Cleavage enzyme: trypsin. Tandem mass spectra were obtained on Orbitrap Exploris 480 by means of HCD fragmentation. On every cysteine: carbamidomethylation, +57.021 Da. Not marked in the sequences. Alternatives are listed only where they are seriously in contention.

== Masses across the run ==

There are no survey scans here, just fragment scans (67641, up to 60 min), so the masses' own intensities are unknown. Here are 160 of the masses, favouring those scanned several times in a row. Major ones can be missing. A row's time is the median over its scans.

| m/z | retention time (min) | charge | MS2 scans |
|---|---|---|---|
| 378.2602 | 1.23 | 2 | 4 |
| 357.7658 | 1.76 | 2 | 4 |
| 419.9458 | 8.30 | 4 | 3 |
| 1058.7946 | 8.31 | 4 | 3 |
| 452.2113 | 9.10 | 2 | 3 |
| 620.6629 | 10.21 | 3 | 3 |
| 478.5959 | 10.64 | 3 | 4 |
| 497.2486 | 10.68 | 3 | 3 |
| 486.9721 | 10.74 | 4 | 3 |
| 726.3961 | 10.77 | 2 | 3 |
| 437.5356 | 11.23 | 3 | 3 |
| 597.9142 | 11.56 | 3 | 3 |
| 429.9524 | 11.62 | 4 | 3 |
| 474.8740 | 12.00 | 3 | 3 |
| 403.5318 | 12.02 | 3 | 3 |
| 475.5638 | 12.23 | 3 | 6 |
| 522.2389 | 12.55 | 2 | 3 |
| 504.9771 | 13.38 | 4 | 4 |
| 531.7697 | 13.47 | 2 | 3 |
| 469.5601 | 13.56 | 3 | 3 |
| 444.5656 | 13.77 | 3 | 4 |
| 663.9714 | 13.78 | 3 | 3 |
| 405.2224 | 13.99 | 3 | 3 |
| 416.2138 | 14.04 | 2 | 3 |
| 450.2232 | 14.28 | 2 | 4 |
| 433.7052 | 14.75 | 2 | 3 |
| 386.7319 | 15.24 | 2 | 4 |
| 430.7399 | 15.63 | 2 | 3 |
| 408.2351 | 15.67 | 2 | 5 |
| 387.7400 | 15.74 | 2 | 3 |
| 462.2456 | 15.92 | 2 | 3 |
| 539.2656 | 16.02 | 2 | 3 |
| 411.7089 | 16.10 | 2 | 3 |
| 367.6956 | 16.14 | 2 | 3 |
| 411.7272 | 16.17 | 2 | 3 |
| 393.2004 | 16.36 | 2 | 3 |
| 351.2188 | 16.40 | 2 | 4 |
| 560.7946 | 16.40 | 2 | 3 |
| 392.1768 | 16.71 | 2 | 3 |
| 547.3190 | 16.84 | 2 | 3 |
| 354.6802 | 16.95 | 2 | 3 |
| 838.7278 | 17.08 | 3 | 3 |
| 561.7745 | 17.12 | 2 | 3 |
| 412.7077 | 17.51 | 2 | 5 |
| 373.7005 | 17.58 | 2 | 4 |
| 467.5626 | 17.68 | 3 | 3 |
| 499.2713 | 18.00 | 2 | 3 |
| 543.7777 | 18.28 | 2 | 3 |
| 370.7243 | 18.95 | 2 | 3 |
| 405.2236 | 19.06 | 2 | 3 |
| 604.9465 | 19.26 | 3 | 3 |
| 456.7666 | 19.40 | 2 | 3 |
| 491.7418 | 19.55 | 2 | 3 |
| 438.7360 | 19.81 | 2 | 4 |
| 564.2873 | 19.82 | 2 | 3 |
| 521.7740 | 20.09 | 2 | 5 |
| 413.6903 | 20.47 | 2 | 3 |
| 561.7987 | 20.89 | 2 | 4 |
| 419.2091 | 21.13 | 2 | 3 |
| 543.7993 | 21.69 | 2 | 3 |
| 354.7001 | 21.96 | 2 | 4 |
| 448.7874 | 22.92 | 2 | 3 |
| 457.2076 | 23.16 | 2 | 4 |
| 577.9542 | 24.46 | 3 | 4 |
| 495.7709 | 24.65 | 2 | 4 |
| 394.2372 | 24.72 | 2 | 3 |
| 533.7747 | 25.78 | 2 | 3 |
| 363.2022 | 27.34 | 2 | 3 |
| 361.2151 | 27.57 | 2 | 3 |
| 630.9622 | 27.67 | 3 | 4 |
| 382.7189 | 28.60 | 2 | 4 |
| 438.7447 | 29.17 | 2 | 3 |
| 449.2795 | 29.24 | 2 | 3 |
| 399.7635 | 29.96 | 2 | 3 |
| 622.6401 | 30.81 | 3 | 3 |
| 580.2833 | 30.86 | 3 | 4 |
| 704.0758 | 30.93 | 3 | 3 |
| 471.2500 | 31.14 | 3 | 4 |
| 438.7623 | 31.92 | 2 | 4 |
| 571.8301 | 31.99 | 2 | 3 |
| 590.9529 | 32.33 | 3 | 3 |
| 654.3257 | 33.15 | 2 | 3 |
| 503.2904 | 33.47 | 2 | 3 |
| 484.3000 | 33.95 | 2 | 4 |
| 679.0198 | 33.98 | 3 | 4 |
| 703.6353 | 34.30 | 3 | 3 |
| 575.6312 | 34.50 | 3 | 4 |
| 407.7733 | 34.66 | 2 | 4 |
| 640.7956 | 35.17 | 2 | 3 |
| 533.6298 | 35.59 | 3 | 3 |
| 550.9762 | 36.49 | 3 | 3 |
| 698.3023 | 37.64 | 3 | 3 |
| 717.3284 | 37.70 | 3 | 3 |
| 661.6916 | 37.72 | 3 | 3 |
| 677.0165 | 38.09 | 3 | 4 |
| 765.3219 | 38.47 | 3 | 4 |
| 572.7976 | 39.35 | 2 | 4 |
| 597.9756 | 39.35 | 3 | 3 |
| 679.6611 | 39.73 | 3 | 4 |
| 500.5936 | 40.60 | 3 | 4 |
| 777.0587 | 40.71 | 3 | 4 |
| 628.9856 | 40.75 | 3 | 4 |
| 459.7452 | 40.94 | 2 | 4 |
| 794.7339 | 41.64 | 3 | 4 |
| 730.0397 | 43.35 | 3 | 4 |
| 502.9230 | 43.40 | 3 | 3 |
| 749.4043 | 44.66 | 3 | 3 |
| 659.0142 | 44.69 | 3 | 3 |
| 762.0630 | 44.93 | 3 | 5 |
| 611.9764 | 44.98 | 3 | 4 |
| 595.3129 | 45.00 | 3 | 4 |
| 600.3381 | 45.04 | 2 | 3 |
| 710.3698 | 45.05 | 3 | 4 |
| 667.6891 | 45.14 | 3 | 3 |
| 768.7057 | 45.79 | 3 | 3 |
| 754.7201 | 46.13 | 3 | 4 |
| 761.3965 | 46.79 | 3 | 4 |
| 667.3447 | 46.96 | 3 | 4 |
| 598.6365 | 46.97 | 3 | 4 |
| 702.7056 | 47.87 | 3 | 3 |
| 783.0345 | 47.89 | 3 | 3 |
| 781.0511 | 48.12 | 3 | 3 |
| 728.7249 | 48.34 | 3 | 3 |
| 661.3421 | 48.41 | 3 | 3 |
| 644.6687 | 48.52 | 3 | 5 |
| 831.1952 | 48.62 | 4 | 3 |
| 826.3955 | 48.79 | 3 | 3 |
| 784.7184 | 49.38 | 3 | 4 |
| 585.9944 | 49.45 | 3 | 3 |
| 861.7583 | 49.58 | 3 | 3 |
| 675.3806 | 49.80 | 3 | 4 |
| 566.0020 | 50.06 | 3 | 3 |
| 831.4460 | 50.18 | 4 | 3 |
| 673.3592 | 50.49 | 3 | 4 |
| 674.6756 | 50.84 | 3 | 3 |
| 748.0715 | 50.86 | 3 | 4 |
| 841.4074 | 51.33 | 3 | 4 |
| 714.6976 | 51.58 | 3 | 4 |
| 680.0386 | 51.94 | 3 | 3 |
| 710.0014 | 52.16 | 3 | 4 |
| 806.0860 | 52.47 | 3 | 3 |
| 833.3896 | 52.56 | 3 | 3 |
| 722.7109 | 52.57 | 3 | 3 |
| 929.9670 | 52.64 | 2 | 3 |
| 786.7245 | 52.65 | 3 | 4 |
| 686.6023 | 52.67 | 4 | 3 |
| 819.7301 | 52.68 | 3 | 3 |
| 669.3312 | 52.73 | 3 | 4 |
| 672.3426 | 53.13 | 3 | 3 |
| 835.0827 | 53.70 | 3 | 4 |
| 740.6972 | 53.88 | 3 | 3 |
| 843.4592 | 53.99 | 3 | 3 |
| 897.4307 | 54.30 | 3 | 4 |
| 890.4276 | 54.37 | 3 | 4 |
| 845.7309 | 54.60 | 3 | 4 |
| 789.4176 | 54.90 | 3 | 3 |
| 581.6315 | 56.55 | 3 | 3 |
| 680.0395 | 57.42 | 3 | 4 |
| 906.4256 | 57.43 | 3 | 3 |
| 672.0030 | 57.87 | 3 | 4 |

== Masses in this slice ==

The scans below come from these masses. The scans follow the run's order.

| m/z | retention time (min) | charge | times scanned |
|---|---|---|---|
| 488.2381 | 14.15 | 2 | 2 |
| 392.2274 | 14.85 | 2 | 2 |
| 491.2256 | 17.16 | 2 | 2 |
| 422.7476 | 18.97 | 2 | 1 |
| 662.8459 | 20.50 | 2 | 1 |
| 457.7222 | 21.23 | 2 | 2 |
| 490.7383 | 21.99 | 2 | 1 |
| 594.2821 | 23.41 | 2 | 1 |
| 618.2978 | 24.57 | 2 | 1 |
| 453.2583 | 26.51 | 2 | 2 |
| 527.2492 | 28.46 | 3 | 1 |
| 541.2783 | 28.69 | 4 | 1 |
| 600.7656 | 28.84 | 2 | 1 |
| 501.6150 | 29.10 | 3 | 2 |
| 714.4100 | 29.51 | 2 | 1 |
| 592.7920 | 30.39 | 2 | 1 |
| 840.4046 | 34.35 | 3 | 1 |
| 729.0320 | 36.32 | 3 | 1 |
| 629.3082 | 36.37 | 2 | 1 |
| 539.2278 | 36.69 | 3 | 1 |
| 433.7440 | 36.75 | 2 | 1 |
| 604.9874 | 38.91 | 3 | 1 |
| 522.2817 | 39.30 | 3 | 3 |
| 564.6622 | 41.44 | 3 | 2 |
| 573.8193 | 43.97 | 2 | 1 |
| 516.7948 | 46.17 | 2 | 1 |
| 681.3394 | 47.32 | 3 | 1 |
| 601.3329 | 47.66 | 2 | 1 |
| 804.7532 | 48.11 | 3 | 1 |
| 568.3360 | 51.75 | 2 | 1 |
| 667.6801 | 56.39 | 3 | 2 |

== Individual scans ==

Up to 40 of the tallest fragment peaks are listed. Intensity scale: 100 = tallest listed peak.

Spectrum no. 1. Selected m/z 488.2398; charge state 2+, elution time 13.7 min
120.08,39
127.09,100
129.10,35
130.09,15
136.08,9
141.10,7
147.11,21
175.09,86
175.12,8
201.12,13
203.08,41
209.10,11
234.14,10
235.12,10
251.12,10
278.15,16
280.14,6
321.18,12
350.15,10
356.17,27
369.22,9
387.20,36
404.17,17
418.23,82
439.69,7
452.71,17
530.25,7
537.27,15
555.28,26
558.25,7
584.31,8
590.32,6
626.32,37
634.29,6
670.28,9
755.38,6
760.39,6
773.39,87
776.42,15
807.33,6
Marked peaks: 147.11: y1 +K; 234.14: y2 +S; 321.18: y3 +S; 418.23: y4 +P; 555.28: y5 +H; 278.15: y5^2; 626.32: y6 +A; 773.39: y7 +F; 387.20: y7^2; 452.71: y8^2 +M; 203.08: b2 +AM; 350.15: b3 +F; 558.25: b5 +AH; 129.10: y1-H2O; 130.09: y1-NH3; 537.27: y5-H2O; 755.38: y7-H2O; 175.09: a2; 209.10: AH internal; 235.12: HP internal; 356.17: FAH internal; 120.08: immonium F
Call: AMFAHPSSK
Certainty: 0.99

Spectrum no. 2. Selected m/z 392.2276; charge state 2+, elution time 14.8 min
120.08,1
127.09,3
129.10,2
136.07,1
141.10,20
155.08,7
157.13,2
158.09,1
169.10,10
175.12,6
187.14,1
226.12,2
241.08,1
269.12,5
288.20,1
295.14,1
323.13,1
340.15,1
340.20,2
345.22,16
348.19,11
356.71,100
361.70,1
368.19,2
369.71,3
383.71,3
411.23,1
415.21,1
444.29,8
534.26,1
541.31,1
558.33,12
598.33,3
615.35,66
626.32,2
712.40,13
Marked peaks: 175.12: y1 +R; 288.20: y2 +L; 345.22: y3 +G; 444.29: y4 +V; 558.33: y5 +N; 615.35: y6 +G; 712.40: y7 +P; 356.71: y7^2; 169.10: b2 +AP; 226.12: b3 +G; 158.09: y1-NH3; 541.31: y5-NH3; 598.33: y6-NH3; 348.19: y7-NH3^2; 323.13: b4-NH3; 141.10: a2; 383.71: precursor-NH3^2; 127.09: PG-CO internal; 155.08: PG internal; 269.12: PGN internal; 368.19: PGNV internal
Call: APGNVGLR
Certainty: 0.99

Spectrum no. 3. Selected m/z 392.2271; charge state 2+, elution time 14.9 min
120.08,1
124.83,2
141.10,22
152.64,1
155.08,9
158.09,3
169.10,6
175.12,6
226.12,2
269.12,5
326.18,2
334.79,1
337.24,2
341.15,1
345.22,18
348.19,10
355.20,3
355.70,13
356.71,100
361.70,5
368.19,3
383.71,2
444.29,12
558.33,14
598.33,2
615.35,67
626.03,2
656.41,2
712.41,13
Same precursor as scan 2 and at about the same time. The peaks in common include that scan's b3, y1, y3, y4, y5, y6, y7 and y7^2.
Marked peaks: 175.12: y1 +R; 345.22: y3 +GL; 444.29: y4 +V; 558.33: y5 +N; 615.35: y6 +G; 712.41: y7 +P; 356.71: y7^2; 169.10: b2 +AP; 226.12: b3 +G; 158.09: y1-NH3; 598.33: y6-NH3; 348.19: y7-NH3^2; 141.10: a2; 383.71: precursor-NH3^2; 155.08: PG internal; 269.12: PGN internal; 368.19: PGNV internal
Call: APGNVGLR
Certainty: 0.99

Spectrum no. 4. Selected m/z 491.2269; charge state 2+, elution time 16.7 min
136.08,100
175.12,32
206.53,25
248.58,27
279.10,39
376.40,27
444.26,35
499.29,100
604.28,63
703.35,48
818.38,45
Marked peaks: 175.12: y1 +R; 444.26: y4 +TPA; 604.28: y5 +C; 703.35: y6 +V; 818.38: y7 +D; 279.10: b2 +YD; 136.08: immonium Y
Call: YDVCTPAR
Certainty: 0.99

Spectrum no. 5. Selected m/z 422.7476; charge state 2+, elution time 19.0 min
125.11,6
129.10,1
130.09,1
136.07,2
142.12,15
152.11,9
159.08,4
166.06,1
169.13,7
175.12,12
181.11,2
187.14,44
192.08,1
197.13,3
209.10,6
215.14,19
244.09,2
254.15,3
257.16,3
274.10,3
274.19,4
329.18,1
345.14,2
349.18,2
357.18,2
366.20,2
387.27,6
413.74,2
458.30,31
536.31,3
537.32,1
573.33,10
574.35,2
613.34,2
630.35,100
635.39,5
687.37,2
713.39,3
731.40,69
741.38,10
Marked peaks: 175.12: y1 +R; 274.19: y2 +V; 387.27: y3 +I; 458.30: y4 +A; 573.33: y5 +D; 630.35: y6 +G; 731.40: y7 +T; 366.20: y7^2; 215.14: b2 +LT; 257.16: y2-NH3; 713.39: y7-H2O; 197.13: b2-H2O; 254.15: b3-H2O; 187.14: a2; 413.74: precursor-H2O^2; 159.08: TG internal; 244.09: GDA internal; 274.10: TGD internal; 345.14: TGDA internal; 357.18: GDAI internal
Call: LTGDAIVR
Certainty: 0.99

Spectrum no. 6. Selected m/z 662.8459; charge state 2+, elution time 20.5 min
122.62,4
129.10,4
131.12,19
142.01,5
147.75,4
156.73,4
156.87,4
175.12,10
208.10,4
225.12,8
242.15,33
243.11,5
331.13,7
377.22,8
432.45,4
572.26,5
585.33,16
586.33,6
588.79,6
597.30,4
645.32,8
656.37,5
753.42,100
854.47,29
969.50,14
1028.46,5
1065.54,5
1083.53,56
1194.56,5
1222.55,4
Marked peaks: 175.12: y1 +R; 585.33: y5; 656.37: y6 +A; 753.42: y7 +P; 377.22: y7^2; 854.47: y8 +T; 969.50: y9 +D; 1083.53: y10 +N; 242.15: b2 +LQ; 572.26: b5 +NDT; 1065.54: y10-H2O; 1194.56: y11-NH3; 597.30: y11-H2O^2; 225.12: b2-NH3; 243.11: QN internal; 331.13: NDT internal
Call: LQNDTPAPAIER
Certainty: 0.99

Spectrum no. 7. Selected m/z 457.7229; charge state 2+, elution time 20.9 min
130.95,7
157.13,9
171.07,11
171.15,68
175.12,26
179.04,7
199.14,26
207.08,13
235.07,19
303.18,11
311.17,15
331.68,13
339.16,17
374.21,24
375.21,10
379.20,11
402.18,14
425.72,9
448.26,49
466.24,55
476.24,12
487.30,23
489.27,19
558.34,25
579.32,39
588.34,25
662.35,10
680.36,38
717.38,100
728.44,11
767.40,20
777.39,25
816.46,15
Marked peaks: 175.12: y1 +R; 379.20: y3 +GF; 466.24: y4 +S; 579.32: y5 +L; 680.36: y6 +T; 767.40: y7 +S; 235.07: b2 +M[Oxidation]S; 662.35: y6-H2O; 331.68: y6-H2O^2; 171.07: b2-CH4SO; 207.08: a2; 425.72: precursor-CH4SO^2
Call: M[Oxidation]STLSGFR
Certainty: 0.99

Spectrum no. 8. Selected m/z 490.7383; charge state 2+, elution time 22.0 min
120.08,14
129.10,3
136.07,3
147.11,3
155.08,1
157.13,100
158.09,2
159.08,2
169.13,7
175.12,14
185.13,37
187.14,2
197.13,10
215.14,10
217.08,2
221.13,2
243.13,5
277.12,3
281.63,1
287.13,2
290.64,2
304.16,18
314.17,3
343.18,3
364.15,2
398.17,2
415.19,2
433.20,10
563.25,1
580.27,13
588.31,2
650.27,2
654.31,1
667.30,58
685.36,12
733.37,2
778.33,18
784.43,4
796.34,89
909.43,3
Marked peaks: 175.12: y1 +R; 304.16: y2 +E; 433.20: y3 +E; 580.27: y4 +F; 290.64: y4^2; 667.30: y5 +S; 796.34: y6 +E; 909.43: y7 +L; 185.13: b2 +AL; 314.17: b3 +E; 158.09: y1-NH3; 287.13: y2-NH3; 415.19: y3-H2O; 563.25: y4-NH3; 281.63: y4-H2O^2; 650.27: y5-NH3; 778.33: y6-H2O; 157.13: a2; 215.14: LE-CO internal; 217.08: ES internal; 243.13: LE internal; 277.12: FE internal; 364.15: ESF internal; 120.08: immonium F
Call: ALESFEER
Certainty: 0.99

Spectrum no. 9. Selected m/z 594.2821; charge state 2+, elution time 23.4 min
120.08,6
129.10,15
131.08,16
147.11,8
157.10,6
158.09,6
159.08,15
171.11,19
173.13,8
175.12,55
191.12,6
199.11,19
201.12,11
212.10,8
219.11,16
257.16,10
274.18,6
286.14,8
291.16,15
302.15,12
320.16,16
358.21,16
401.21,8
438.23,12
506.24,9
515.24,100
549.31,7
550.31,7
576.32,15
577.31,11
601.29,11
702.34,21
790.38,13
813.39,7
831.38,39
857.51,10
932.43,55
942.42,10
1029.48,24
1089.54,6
Marked peaks: none
Call: no reliable match

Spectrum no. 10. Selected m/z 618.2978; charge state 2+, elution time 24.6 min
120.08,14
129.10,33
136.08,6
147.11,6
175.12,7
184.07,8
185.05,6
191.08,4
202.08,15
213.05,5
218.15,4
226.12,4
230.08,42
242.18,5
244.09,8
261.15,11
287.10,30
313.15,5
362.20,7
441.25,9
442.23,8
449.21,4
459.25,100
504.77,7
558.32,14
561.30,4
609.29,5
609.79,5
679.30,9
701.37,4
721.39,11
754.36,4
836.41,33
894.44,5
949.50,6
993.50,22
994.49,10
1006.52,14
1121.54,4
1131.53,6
Marked peaks: 147.11: y1 +K; 261.15: y2 +N; 362.20: y3 +T; 459.25: y4 +P; 558.32: y5 +V; 721.39: y6 +Y; 836.41: y7 +D; 949.50: y8 +L; 1006.52: y9 +G; 1121.54: y10 +D; 230.08: b2 +ND; 287.10: b3 +G; 129.10: y1-H2O; 441.25: y4-H2O; 442.23: y4-NH3; 213.05: b2-NH3; 202.08: a2; 609.29: precursor-H2O^2; 609.79: precursor-NH3^2; 313.15: PTN internal; 136.08: immonium Y
Call: NDGLDYVPTNK
Certainty: 0.99

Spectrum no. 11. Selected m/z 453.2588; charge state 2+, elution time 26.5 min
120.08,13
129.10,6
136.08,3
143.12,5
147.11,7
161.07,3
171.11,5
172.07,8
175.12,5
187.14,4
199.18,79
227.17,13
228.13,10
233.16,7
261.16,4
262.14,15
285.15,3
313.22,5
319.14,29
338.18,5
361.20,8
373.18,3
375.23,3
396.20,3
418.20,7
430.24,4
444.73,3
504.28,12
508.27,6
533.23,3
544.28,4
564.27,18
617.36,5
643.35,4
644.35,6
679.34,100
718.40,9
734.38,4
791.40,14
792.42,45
Marked peaks: 147.11: y1 +K; 262.14: y2 +D; 361.20: y3 +V; 508.27: y4 +F; 679.34: y6 +GN; 792.42: y7 +I; 227.17: b2 +II; 129.10: y1-H2O; 199.18: a2; 143.12: IG-CO internal; 171.11: IG internal; 172.07: GN internal; 285.15: IGN internal; 319.14: GNF internal; 418.20: GNFV internal; 120.08: immonium F
Call: IIGNFVDK
Certainty: 0.99

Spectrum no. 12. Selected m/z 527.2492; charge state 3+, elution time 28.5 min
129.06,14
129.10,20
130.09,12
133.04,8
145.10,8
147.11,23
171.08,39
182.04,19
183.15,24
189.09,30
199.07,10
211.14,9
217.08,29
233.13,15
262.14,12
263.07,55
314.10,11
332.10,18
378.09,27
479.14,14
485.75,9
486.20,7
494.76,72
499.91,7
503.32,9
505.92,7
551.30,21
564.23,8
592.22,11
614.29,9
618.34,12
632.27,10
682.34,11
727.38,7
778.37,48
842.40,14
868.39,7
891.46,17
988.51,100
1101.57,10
Marked peaks: 147.11: y1 +K; 262.14: y2 +D; 503.32: y4 +KL; 618.34: y5 +D; 778.37: y6 +C; 891.46: y7 +I; 988.51: y8 +P; 494.76: y8^2; 551.30: y9^2 +L; 682.34: y11^2 +DM[Oxidation]; 217.08: b2 +TD; 332.10: b3 +D; 479.14: b4 +M[Oxidation]; 592.22: b5 +L; 129.10: y1-H2O; 130.09: y1-NH3; 485.75: y8-H2O^2; 199.07: b2-H2O; 314.10: b3-H2O; 189.09: a2; 564.23: a5; 505.92: precursor-CH4SO^3; 183.15: LP-CO internal; 211.14: LP internal; 263.07: DM[Oxidation] internal; 378.09: DDM[Oxidation] internal; 486.20: PICD internal; 614.29: PICDK internal; 727.38: PICDKL internal; 133.04: immonium C(cam)
Call: TDDM[Oxidation]LPICDKLDK
Certainty: 0.99

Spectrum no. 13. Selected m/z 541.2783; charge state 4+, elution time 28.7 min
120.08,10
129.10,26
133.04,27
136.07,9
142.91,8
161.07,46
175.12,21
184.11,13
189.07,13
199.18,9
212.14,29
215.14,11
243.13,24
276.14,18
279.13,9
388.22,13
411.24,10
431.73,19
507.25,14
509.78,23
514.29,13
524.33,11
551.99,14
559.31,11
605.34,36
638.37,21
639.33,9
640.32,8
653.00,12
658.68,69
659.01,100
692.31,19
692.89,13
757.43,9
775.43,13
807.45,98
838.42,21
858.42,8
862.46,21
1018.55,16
Marked peaks: 175.12: y1 +R; 411.24: y3 +HV; 524.33: y4 +I; 638.37: y5 +N; 775.43: y6 +H; 388.22: y6^2; 862.46: y7 +S; 431.73: y7^2; 1018.55: y9 +GV; 509.78: y9^2; 559.31: y10^2 +V; 692.89: y13^2 +PGI; 514.29: y14^3 +R; 551.99: y15^3 +L; 605.34: y16^3 +C; 658.68: y17^3 +C; 189.07: b2 +GM; 161.07: a2; 133.04: immonium C(cam); 659.01: y17^3 iso1
Call: GMCCLRPGIVGVSHNIHVR
Certainty: 0.99

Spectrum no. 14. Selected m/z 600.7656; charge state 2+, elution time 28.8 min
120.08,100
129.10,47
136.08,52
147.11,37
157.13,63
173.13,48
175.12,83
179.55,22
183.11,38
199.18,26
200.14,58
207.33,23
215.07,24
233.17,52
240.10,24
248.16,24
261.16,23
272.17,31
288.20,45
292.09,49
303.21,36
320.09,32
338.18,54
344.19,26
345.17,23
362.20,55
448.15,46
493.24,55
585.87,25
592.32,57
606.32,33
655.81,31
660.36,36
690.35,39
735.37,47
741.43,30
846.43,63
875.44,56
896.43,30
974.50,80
Marked peaks: none
Call: not identified

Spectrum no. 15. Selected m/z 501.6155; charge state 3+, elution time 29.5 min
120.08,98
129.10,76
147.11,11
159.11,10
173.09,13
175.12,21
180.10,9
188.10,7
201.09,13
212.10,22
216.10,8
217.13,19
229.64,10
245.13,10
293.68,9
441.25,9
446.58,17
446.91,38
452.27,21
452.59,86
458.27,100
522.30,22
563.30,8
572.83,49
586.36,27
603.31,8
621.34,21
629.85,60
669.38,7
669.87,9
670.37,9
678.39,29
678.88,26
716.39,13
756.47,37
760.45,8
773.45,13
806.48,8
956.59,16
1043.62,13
Marked peaks: 175.12: y1 +R; 458.27: y4 +PVS; 229.64: y4^2; 586.36: y5 +K; 293.68: y5^2; 756.47: y7 +GI; 956.59: y9 +SI; 1043.62: y10 +S; 522.30: y10^2; 572.83: y11^2 +T; 629.85: y12^2 +N; 678.39: y13^2 +P; 452.59: y13^3; 245.13: b2 +FP; 621.34: b12^2; 441.25: y4-NH3; 669.38: y13-H2O^2; 669.87: y13-NH3^2; 563.30: b11-NH3^2; 217.13: a2; 188.10: NT-CO internal; 212.10: PN internal; 216.10: NT internal; 120.08: immonium F; 670.37: y13-NH3^2 iso1
Call: FPNTSSIGIKPVSR
Certainty: 0.99

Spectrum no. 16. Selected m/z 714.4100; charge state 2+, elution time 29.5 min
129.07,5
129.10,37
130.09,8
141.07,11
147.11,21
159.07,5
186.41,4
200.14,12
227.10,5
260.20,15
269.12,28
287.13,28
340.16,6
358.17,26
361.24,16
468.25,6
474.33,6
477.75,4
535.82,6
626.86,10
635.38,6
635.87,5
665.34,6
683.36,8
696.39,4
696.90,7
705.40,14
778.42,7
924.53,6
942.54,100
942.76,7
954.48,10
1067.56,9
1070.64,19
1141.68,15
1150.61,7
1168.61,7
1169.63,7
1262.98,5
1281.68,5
Marked peaks: 147.11: y1 +K; 260.20: y2 +L; 361.24: y3 +T; 474.33: y4 +I; 942.54: y8; 1070.64: y9 +K; 535.82: y9^2; 1141.68: y10 +A; 635.38: y11^2 +Q; 159.07: b2 +GT; 287.13: b3 +Q; 358.17: b4 +A; 954.48: b9; 477.75: b9^2; 1067.56: b10 +I; 1168.61: b11 +T; 1281.68: b12 +L; 129.10: y1-H2O; 130.09: y1-NH3; 924.53: y8-H2O; 626.86: y11-NH3^2; 141.07: b2-H2O; 269.12: b3-H2O; 340.16: b4-H2O; 468.25: b5-H2O; 1150.61: b11-H2O; 705.40: precursor-H2O^2; 200.14: AK internal; 227.10: PE internal
Call: GTQAKPELEITLK
Certainty: 0.99

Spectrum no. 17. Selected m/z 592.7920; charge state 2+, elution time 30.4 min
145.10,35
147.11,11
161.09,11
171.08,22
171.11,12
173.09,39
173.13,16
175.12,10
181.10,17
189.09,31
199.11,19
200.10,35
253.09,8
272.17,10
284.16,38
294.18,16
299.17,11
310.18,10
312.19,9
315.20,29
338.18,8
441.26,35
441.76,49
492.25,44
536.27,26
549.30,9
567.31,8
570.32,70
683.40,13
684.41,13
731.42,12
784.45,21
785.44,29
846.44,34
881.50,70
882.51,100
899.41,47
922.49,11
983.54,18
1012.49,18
Marked peaks: 147.11: y1 +K; 310.18: y2 +Y; 536.27: y4 +PE; 899.41: y7 +SEF; 1012.49: y8 +I; 173.09: b2 +TA; 145.10: a2
Call: TAISEFPEYK
Certainty: 0.90

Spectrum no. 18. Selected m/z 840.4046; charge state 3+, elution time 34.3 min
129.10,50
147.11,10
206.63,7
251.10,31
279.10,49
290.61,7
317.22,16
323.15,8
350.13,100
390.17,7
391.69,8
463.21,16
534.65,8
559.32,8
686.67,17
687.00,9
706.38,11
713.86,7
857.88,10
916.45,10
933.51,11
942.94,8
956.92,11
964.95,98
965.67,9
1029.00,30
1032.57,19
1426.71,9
Marked peaks: 147.11: y1 +K; 317.22: y3 +GL; 559.32: y5 +NQ; 706.38: y6 +F; 933.51: y8 +QV; 1032.57: y9 +V; 1426.71: y12 +PCH; 713.86: y12^2; 964.95: y16^2; 1029.00: y17^2 +K; 279.10: b2 +DY; 350.13: b3 +A; 463.21: b4 +I; 857.88: b14^2; 129.10: y1-H2O; 251.10: a2; 390.17: FNQ internal
Call: DYAIKPMNCPCHVQVFNQGLK
Certainty: 0.99

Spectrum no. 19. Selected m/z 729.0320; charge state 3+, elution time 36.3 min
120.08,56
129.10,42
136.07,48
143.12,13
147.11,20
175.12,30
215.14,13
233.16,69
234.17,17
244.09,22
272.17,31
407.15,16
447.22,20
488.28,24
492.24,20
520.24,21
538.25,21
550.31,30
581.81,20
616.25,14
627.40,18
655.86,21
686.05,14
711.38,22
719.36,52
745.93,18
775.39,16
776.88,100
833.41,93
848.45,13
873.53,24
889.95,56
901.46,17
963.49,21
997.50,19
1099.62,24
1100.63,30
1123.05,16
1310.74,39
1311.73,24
Marked peaks: 175.12: y1 +R; 488.28: y8^2; 719.36: y12^2; 776.88: y13^2 +D; 833.41: y14^2 +I; 889.95: y15^2 +L; 244.09: b3 +GDA; 407.15: b4 +Y; 520.24: b5 +L; 492.24: a5; 120.08: immonium F; 136.07: immonium Y
Call: GDAYLIDFEGEPARPLHER
Certainty: 0.90

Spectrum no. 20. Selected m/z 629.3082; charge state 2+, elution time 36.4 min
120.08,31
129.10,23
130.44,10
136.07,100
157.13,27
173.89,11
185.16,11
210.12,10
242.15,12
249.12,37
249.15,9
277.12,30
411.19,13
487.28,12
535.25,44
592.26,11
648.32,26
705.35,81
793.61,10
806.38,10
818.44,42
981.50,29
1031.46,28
Marked peaks: 535.25: y5; 648.32: y6 +I; 705.35: y7 +G; 818.44: y8 +L; 981.50: y9 +Y; 277.12: b2 +EF; 249.12: a2; 120.08: immonium F; 136.07: immonium Y
Call: EFYLGISSGER
Certainty: 0.99

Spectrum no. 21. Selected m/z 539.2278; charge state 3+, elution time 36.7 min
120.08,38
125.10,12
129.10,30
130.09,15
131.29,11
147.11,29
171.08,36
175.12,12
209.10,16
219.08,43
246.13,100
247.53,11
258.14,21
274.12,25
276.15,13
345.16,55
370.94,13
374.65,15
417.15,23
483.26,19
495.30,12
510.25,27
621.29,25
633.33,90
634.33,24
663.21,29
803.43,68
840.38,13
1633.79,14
Marked peaks: none
Call: not identified

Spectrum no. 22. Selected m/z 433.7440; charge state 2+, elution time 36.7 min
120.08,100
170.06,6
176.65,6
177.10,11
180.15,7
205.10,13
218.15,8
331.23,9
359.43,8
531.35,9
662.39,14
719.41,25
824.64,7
Marked peaks: 218.15: y2 +AK; 331.23: y3 +L; 531.35: y5 +SL; 662.39: y6 +M; 719.41: y7 +G; 205.10: b2 +FG; 177.10: a2; 120.08: immonium F
Call: FGMSLLAK
Certainty: 0.99

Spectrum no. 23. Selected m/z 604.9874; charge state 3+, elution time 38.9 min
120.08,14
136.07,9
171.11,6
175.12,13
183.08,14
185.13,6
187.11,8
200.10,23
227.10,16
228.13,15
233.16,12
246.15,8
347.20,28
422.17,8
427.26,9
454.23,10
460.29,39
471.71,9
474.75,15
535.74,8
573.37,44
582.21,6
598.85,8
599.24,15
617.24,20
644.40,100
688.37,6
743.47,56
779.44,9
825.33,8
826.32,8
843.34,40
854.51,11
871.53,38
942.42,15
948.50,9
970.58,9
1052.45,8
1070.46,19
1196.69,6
Marked peaks: 175.12: y1 +R; 246.15: y2 +A; 347.20: y3 +T; 460.29: y4 +L; 573.37: y5 +L; 644.40: y6 +A; 743.47: y7 +V; 871.53: y8 +Q; 970.58: y9 +V; 1196.69: y11 +PE; 598.85: y11^2; 200.10: b2 +AQ; 617.24: b7; 843.34: b9 +PE; 942.42: b10 +V; 1070.46: b11 +Q; 854.51: y8-NH3; 427.26: y8-H2O^2; 183.08: b2-NH3; 599.24: b7-H2O; 825.33: b9-H2O; 826.32: b9-NH3; 1052.45: b11-H2O; 171.11: VA internal; 185.13: AL internal; 227.10: PE internal; 228.13: VQ internal; 454.23: PEVQ internal
Call: AQGDTGSPEVQVALLTAR
Certainty: 0.99

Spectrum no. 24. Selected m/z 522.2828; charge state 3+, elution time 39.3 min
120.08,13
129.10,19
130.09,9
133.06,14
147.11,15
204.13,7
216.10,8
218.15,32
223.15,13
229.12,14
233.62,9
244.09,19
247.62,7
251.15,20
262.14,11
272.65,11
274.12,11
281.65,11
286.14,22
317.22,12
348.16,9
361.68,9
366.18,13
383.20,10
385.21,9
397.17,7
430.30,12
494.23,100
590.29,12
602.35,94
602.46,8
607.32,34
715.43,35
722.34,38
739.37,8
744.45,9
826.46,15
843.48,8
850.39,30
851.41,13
Marked peaks: 147.11: y1 +K; 218.15: y2 +A; 317.22: y3 +V; 430.30: y4 +L; 602.35: y6 +GD; 715.43: y7 +L; 843.48: y8 +Q; 251.15: b2 +HI; 366.18: b3 +D; 494.23: b4 +Q; 247.62: b4^2; 607.32: b5 +L; 722.34: b6 +D; 361.68: b6^2; 850.39: b7 +Q; 129.10: y1-H2O; 130.09: y1-NH3; 826.46: y8-NH3; 348.16: b3-H2O; 590.29: b5-NH3; 223.15: a2; 216.10: DQ-CO internal; 229.12: ID internal; 244.09: DQ internal; 286.14: LGD internal; 385.21: GDLV internal
Call: HIDQLDQLGDLVAK
Certainty: 0.99

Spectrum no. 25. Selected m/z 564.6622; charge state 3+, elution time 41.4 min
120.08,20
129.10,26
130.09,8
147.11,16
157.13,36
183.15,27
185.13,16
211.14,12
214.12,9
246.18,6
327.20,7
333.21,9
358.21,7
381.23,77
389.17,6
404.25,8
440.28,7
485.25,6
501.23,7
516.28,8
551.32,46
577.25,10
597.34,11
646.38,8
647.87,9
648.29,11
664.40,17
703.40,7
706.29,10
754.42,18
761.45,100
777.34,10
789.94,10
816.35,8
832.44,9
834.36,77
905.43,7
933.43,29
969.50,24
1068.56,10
Marked peaks: 147.11: y1 +K; 246.18: y2 +V; 703.40: y6; 832.44: y7 +E; 969.50: y8 +H; 485.25: y8^2; 1068.56: y9 +V; 647.87: y11^2 +LL; 754.42: y14^2 +GGV; 789.94: y15^2 +A; 185.13: b2 +LA; 129.10: y1-H2O; 130.09: y1-NH3; 157.13: a2; 214.12: GGV internal; 327.20: GGVL internal
Call: LAGGVLLVHETLDQVK
Certainty: 0.99

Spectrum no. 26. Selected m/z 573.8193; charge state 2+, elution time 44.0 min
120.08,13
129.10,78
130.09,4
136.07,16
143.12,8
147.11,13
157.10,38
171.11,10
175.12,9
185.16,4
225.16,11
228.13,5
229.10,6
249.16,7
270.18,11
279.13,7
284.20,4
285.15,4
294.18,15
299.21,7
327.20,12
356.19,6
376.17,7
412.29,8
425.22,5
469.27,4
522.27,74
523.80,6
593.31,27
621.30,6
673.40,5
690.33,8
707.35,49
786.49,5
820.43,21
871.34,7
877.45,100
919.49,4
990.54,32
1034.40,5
Marked peaks: 147.11: y1 +K; 294.18: y2 +F; 425.22: y3 +M; 522.27: y4 +P; 593.31: y5 +A; 707.35: y6 +N; 820.43: y7 +L; 877.45: y8 +G; 990.54: y9 +L; 157.10: b2 +GV; 270.18: b3 +L; 327.20: b4 +G; 130.09: y1-NH3; 690.33: y6-NH3; 129.10: a2; 299.21: a4; 143.12: LG-CO internal; 171.11: LG internal; 228.13: LN internal; 229.10: PM internal; 284.20: LGL internal; 285.15: GLN internal; 356.19: GLNA internal; 376.17: PMF internal; 120.08: immonium F
Call: GVLGLNAPMFK
Certainty: 0.99

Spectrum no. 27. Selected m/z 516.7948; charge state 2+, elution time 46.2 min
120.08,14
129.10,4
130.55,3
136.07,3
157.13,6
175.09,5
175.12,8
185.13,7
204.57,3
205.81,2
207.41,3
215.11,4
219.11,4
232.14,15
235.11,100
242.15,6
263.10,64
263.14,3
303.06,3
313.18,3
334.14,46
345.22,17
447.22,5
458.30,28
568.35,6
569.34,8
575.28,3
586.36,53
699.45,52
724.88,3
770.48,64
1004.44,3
Marked peaks: 175.12: y1 +R; 232.14: y2 +G; 345.22: y3 +L; 458.30: y4 +L; 586.36: y5 +Q; 699.45: y6 +L; 770.48: y7 +A; 263.10: b2 +DF; 334.14: b3 +A; 447.22: b4 +L; 575.28: b5 +Q; 215.11: y2-NH3; 569.34: y5-NH3; 235.11: a2; 157.13: AL-CO internal; 185.13: AL internal; 219.11: FA internal; 242.15: LQ internal; 313.18: ALQ internal; 120.08: immonium F
Call: DFALQLLGR
Certainty: 0.99

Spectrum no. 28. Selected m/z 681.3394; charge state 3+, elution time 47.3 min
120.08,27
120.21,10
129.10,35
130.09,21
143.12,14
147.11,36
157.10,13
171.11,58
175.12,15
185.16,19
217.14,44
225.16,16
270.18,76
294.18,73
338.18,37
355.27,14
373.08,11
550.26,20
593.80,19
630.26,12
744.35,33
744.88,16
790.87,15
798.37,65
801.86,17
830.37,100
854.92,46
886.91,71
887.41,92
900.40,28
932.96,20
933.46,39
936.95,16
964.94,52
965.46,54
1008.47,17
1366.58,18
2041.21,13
Marked peaks: 147.11: y1 +K; 294.18: y2 +F; 593.80: y9^2; 744.35: y11^2 +WD; 801.86: y12^2 +D; 830.37: y13^2 +G; 886.91: y14^2 +L; 171.11: b2 +LG; 270.18: b3 +V; 129.10: y1-H2O; 130.09: y1-NH3; 798.37: y13-CH4SO^2; 854.92: y14-CH4SO^2; 143.12: a2; 157.10: GV internal; 120.08: immonium F; 887.41: y14^2 iso1
Call: LGVLGDWDRPYLTM[Oxidation]DFK
Certainty: 0.99

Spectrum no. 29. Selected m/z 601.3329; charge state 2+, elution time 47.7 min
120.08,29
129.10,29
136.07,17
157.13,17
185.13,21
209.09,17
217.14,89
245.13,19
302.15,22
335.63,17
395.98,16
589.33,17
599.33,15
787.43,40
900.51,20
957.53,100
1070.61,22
Marked peaks: 787.43: y7; 900.51: y8 +L; 957.53: y9 +G; 1070.61: y10 +L; 245.13: b2 +ML; 302.15: b3 +G; 217.14: a2; 157.13: AL-CO internal; 185.13: AL internal
Call: MLGLDALELAR
Certainty: 0.85

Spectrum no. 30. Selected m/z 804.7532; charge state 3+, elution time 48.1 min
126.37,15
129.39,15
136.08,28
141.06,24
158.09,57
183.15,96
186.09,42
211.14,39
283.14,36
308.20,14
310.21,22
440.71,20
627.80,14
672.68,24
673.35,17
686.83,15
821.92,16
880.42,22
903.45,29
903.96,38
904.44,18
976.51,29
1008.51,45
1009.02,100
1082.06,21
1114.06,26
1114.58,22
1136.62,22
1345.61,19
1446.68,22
Marked peaks: 880.42: y8; 440.71: y8^2; 1345.61: y13; 1446.68: y14 +T; 903.45: y17^2 +VFI; 1008.51: y19^2 +PI; 186.09: b2 +NA; 283.14: b3 +P; 158.09: a2; 308.20: PLP internal; 310.21: PIV internal; 1009.02: y19^2 iso1
Call: NAPLPIVFITGHGDVPM[Oxidation]AVSTMK picked at isotope +1
Certainty: 0.55
Could also be: NAPLPIVFITGHGDVPMAVSTM[Oxidation]K picked at isotope +1 [0.35]
The site of the modification is ambiguous.

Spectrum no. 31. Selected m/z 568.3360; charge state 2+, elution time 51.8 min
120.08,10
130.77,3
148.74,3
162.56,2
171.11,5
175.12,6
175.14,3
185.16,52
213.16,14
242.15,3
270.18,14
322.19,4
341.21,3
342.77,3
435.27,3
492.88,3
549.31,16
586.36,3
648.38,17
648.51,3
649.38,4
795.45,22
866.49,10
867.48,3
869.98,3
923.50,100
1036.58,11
Marked peaks: 175.12: y1 +R; 322.19: y2 +F; 435.27: y3 +L; 549.31: y4 +N; 648.38: y5 +V; 795.45: y6 +F; 866.49: y7 +A; 923.50: y8 +G; 1036.58: y9 +L; 213.16: b2 +VL; 270.18: b3 +G; 341.21: b4 +A; 185.16: a2; 171.11: LG internal; 242.15: LGA internal; 120.08: immonium F
Call: VLGAFVNLFR
Certainty: 0.99

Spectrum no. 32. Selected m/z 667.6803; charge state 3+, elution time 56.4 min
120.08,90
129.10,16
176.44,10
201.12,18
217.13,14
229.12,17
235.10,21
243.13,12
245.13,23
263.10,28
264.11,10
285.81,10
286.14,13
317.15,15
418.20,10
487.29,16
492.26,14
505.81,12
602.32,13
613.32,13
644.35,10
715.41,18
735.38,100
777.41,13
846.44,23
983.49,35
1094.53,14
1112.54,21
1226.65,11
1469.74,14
Marked peaks: 487.29: y4; 602.32: y5 +D; 715.41: y6 +L; 846.44: y7 +M; 983.49: y8 +H; 492.26: y8^2; 1112.54: y9 +E; 613.32: y10^2 +L; 1469.74: y12 +PF; 735.38: y12^2; 263.10: b2 +FD; 1094.53: y9-H2O; 235.10: a2; 201.12: DI-CO internal; 217.13: PF-CO internal; 229.12: DI internal; 243.13: LE internal; 245.13: PF internal; 286.14: DIG internal; 120.08: immonium F
Call: FDIGVPFLEHMLDQIAR
Certainty: 0.99

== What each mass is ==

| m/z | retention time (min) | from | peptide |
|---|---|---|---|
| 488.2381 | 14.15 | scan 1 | AMFAHPSSK |
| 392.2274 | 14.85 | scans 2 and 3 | APGNVGLR |
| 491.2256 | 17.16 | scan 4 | YDVCTPAR |
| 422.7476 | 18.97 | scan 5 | LTGDAIVR |
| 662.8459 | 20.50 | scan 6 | LQNDTPAPAIER |
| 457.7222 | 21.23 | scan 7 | M[Oxidation]STLSGFR |
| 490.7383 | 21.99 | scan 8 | ALESFEER |
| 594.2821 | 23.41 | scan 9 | unassigned |
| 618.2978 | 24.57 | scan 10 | NDGLDYVPTNK |
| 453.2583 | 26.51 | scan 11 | IIGNFVDK |
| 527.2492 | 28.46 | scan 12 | TDDM[Oxidation]LPICDKLDK |
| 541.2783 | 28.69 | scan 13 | GMCCLRPGIVGVSHNIHVR |
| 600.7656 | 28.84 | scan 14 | unassigned |
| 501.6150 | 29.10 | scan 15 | FPNTSSIGIKPVSR |
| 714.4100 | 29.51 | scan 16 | GTQAKPELEITLK |
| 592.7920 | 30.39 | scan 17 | TAISEFPEYK |
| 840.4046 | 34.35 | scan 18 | DYAIKPMNCPCHVQVFNQGLK |
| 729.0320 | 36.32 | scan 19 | GDAYLIDFEGEPARPLHER |
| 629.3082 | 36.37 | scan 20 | EFYLGISSGER |
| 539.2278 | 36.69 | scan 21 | unassigned |
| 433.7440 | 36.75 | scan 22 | FGMSLLAK |
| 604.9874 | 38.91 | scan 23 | AQGDTGSPEVQVALLTAR |
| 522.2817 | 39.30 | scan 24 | HIDQLDQLGDLVAK |
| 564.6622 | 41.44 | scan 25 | LAGGVLLVHETLDQVK |
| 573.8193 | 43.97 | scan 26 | GVLGLNAPMFK |
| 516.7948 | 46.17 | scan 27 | DFALQLLGR |
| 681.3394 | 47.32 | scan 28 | LGVLGDWDRPYLTM[Oxidation]DFK |
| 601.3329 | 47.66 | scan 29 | MLGLDALELAR |
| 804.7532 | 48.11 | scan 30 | NAPLPIVFITGHGDVPM[Oxidation]AVSTMK picked at isotope +1 (site uncertain) |
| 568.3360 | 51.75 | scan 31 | VLGAFVNLFR |
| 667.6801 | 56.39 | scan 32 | FDIGVPFLEHMLDQIAR |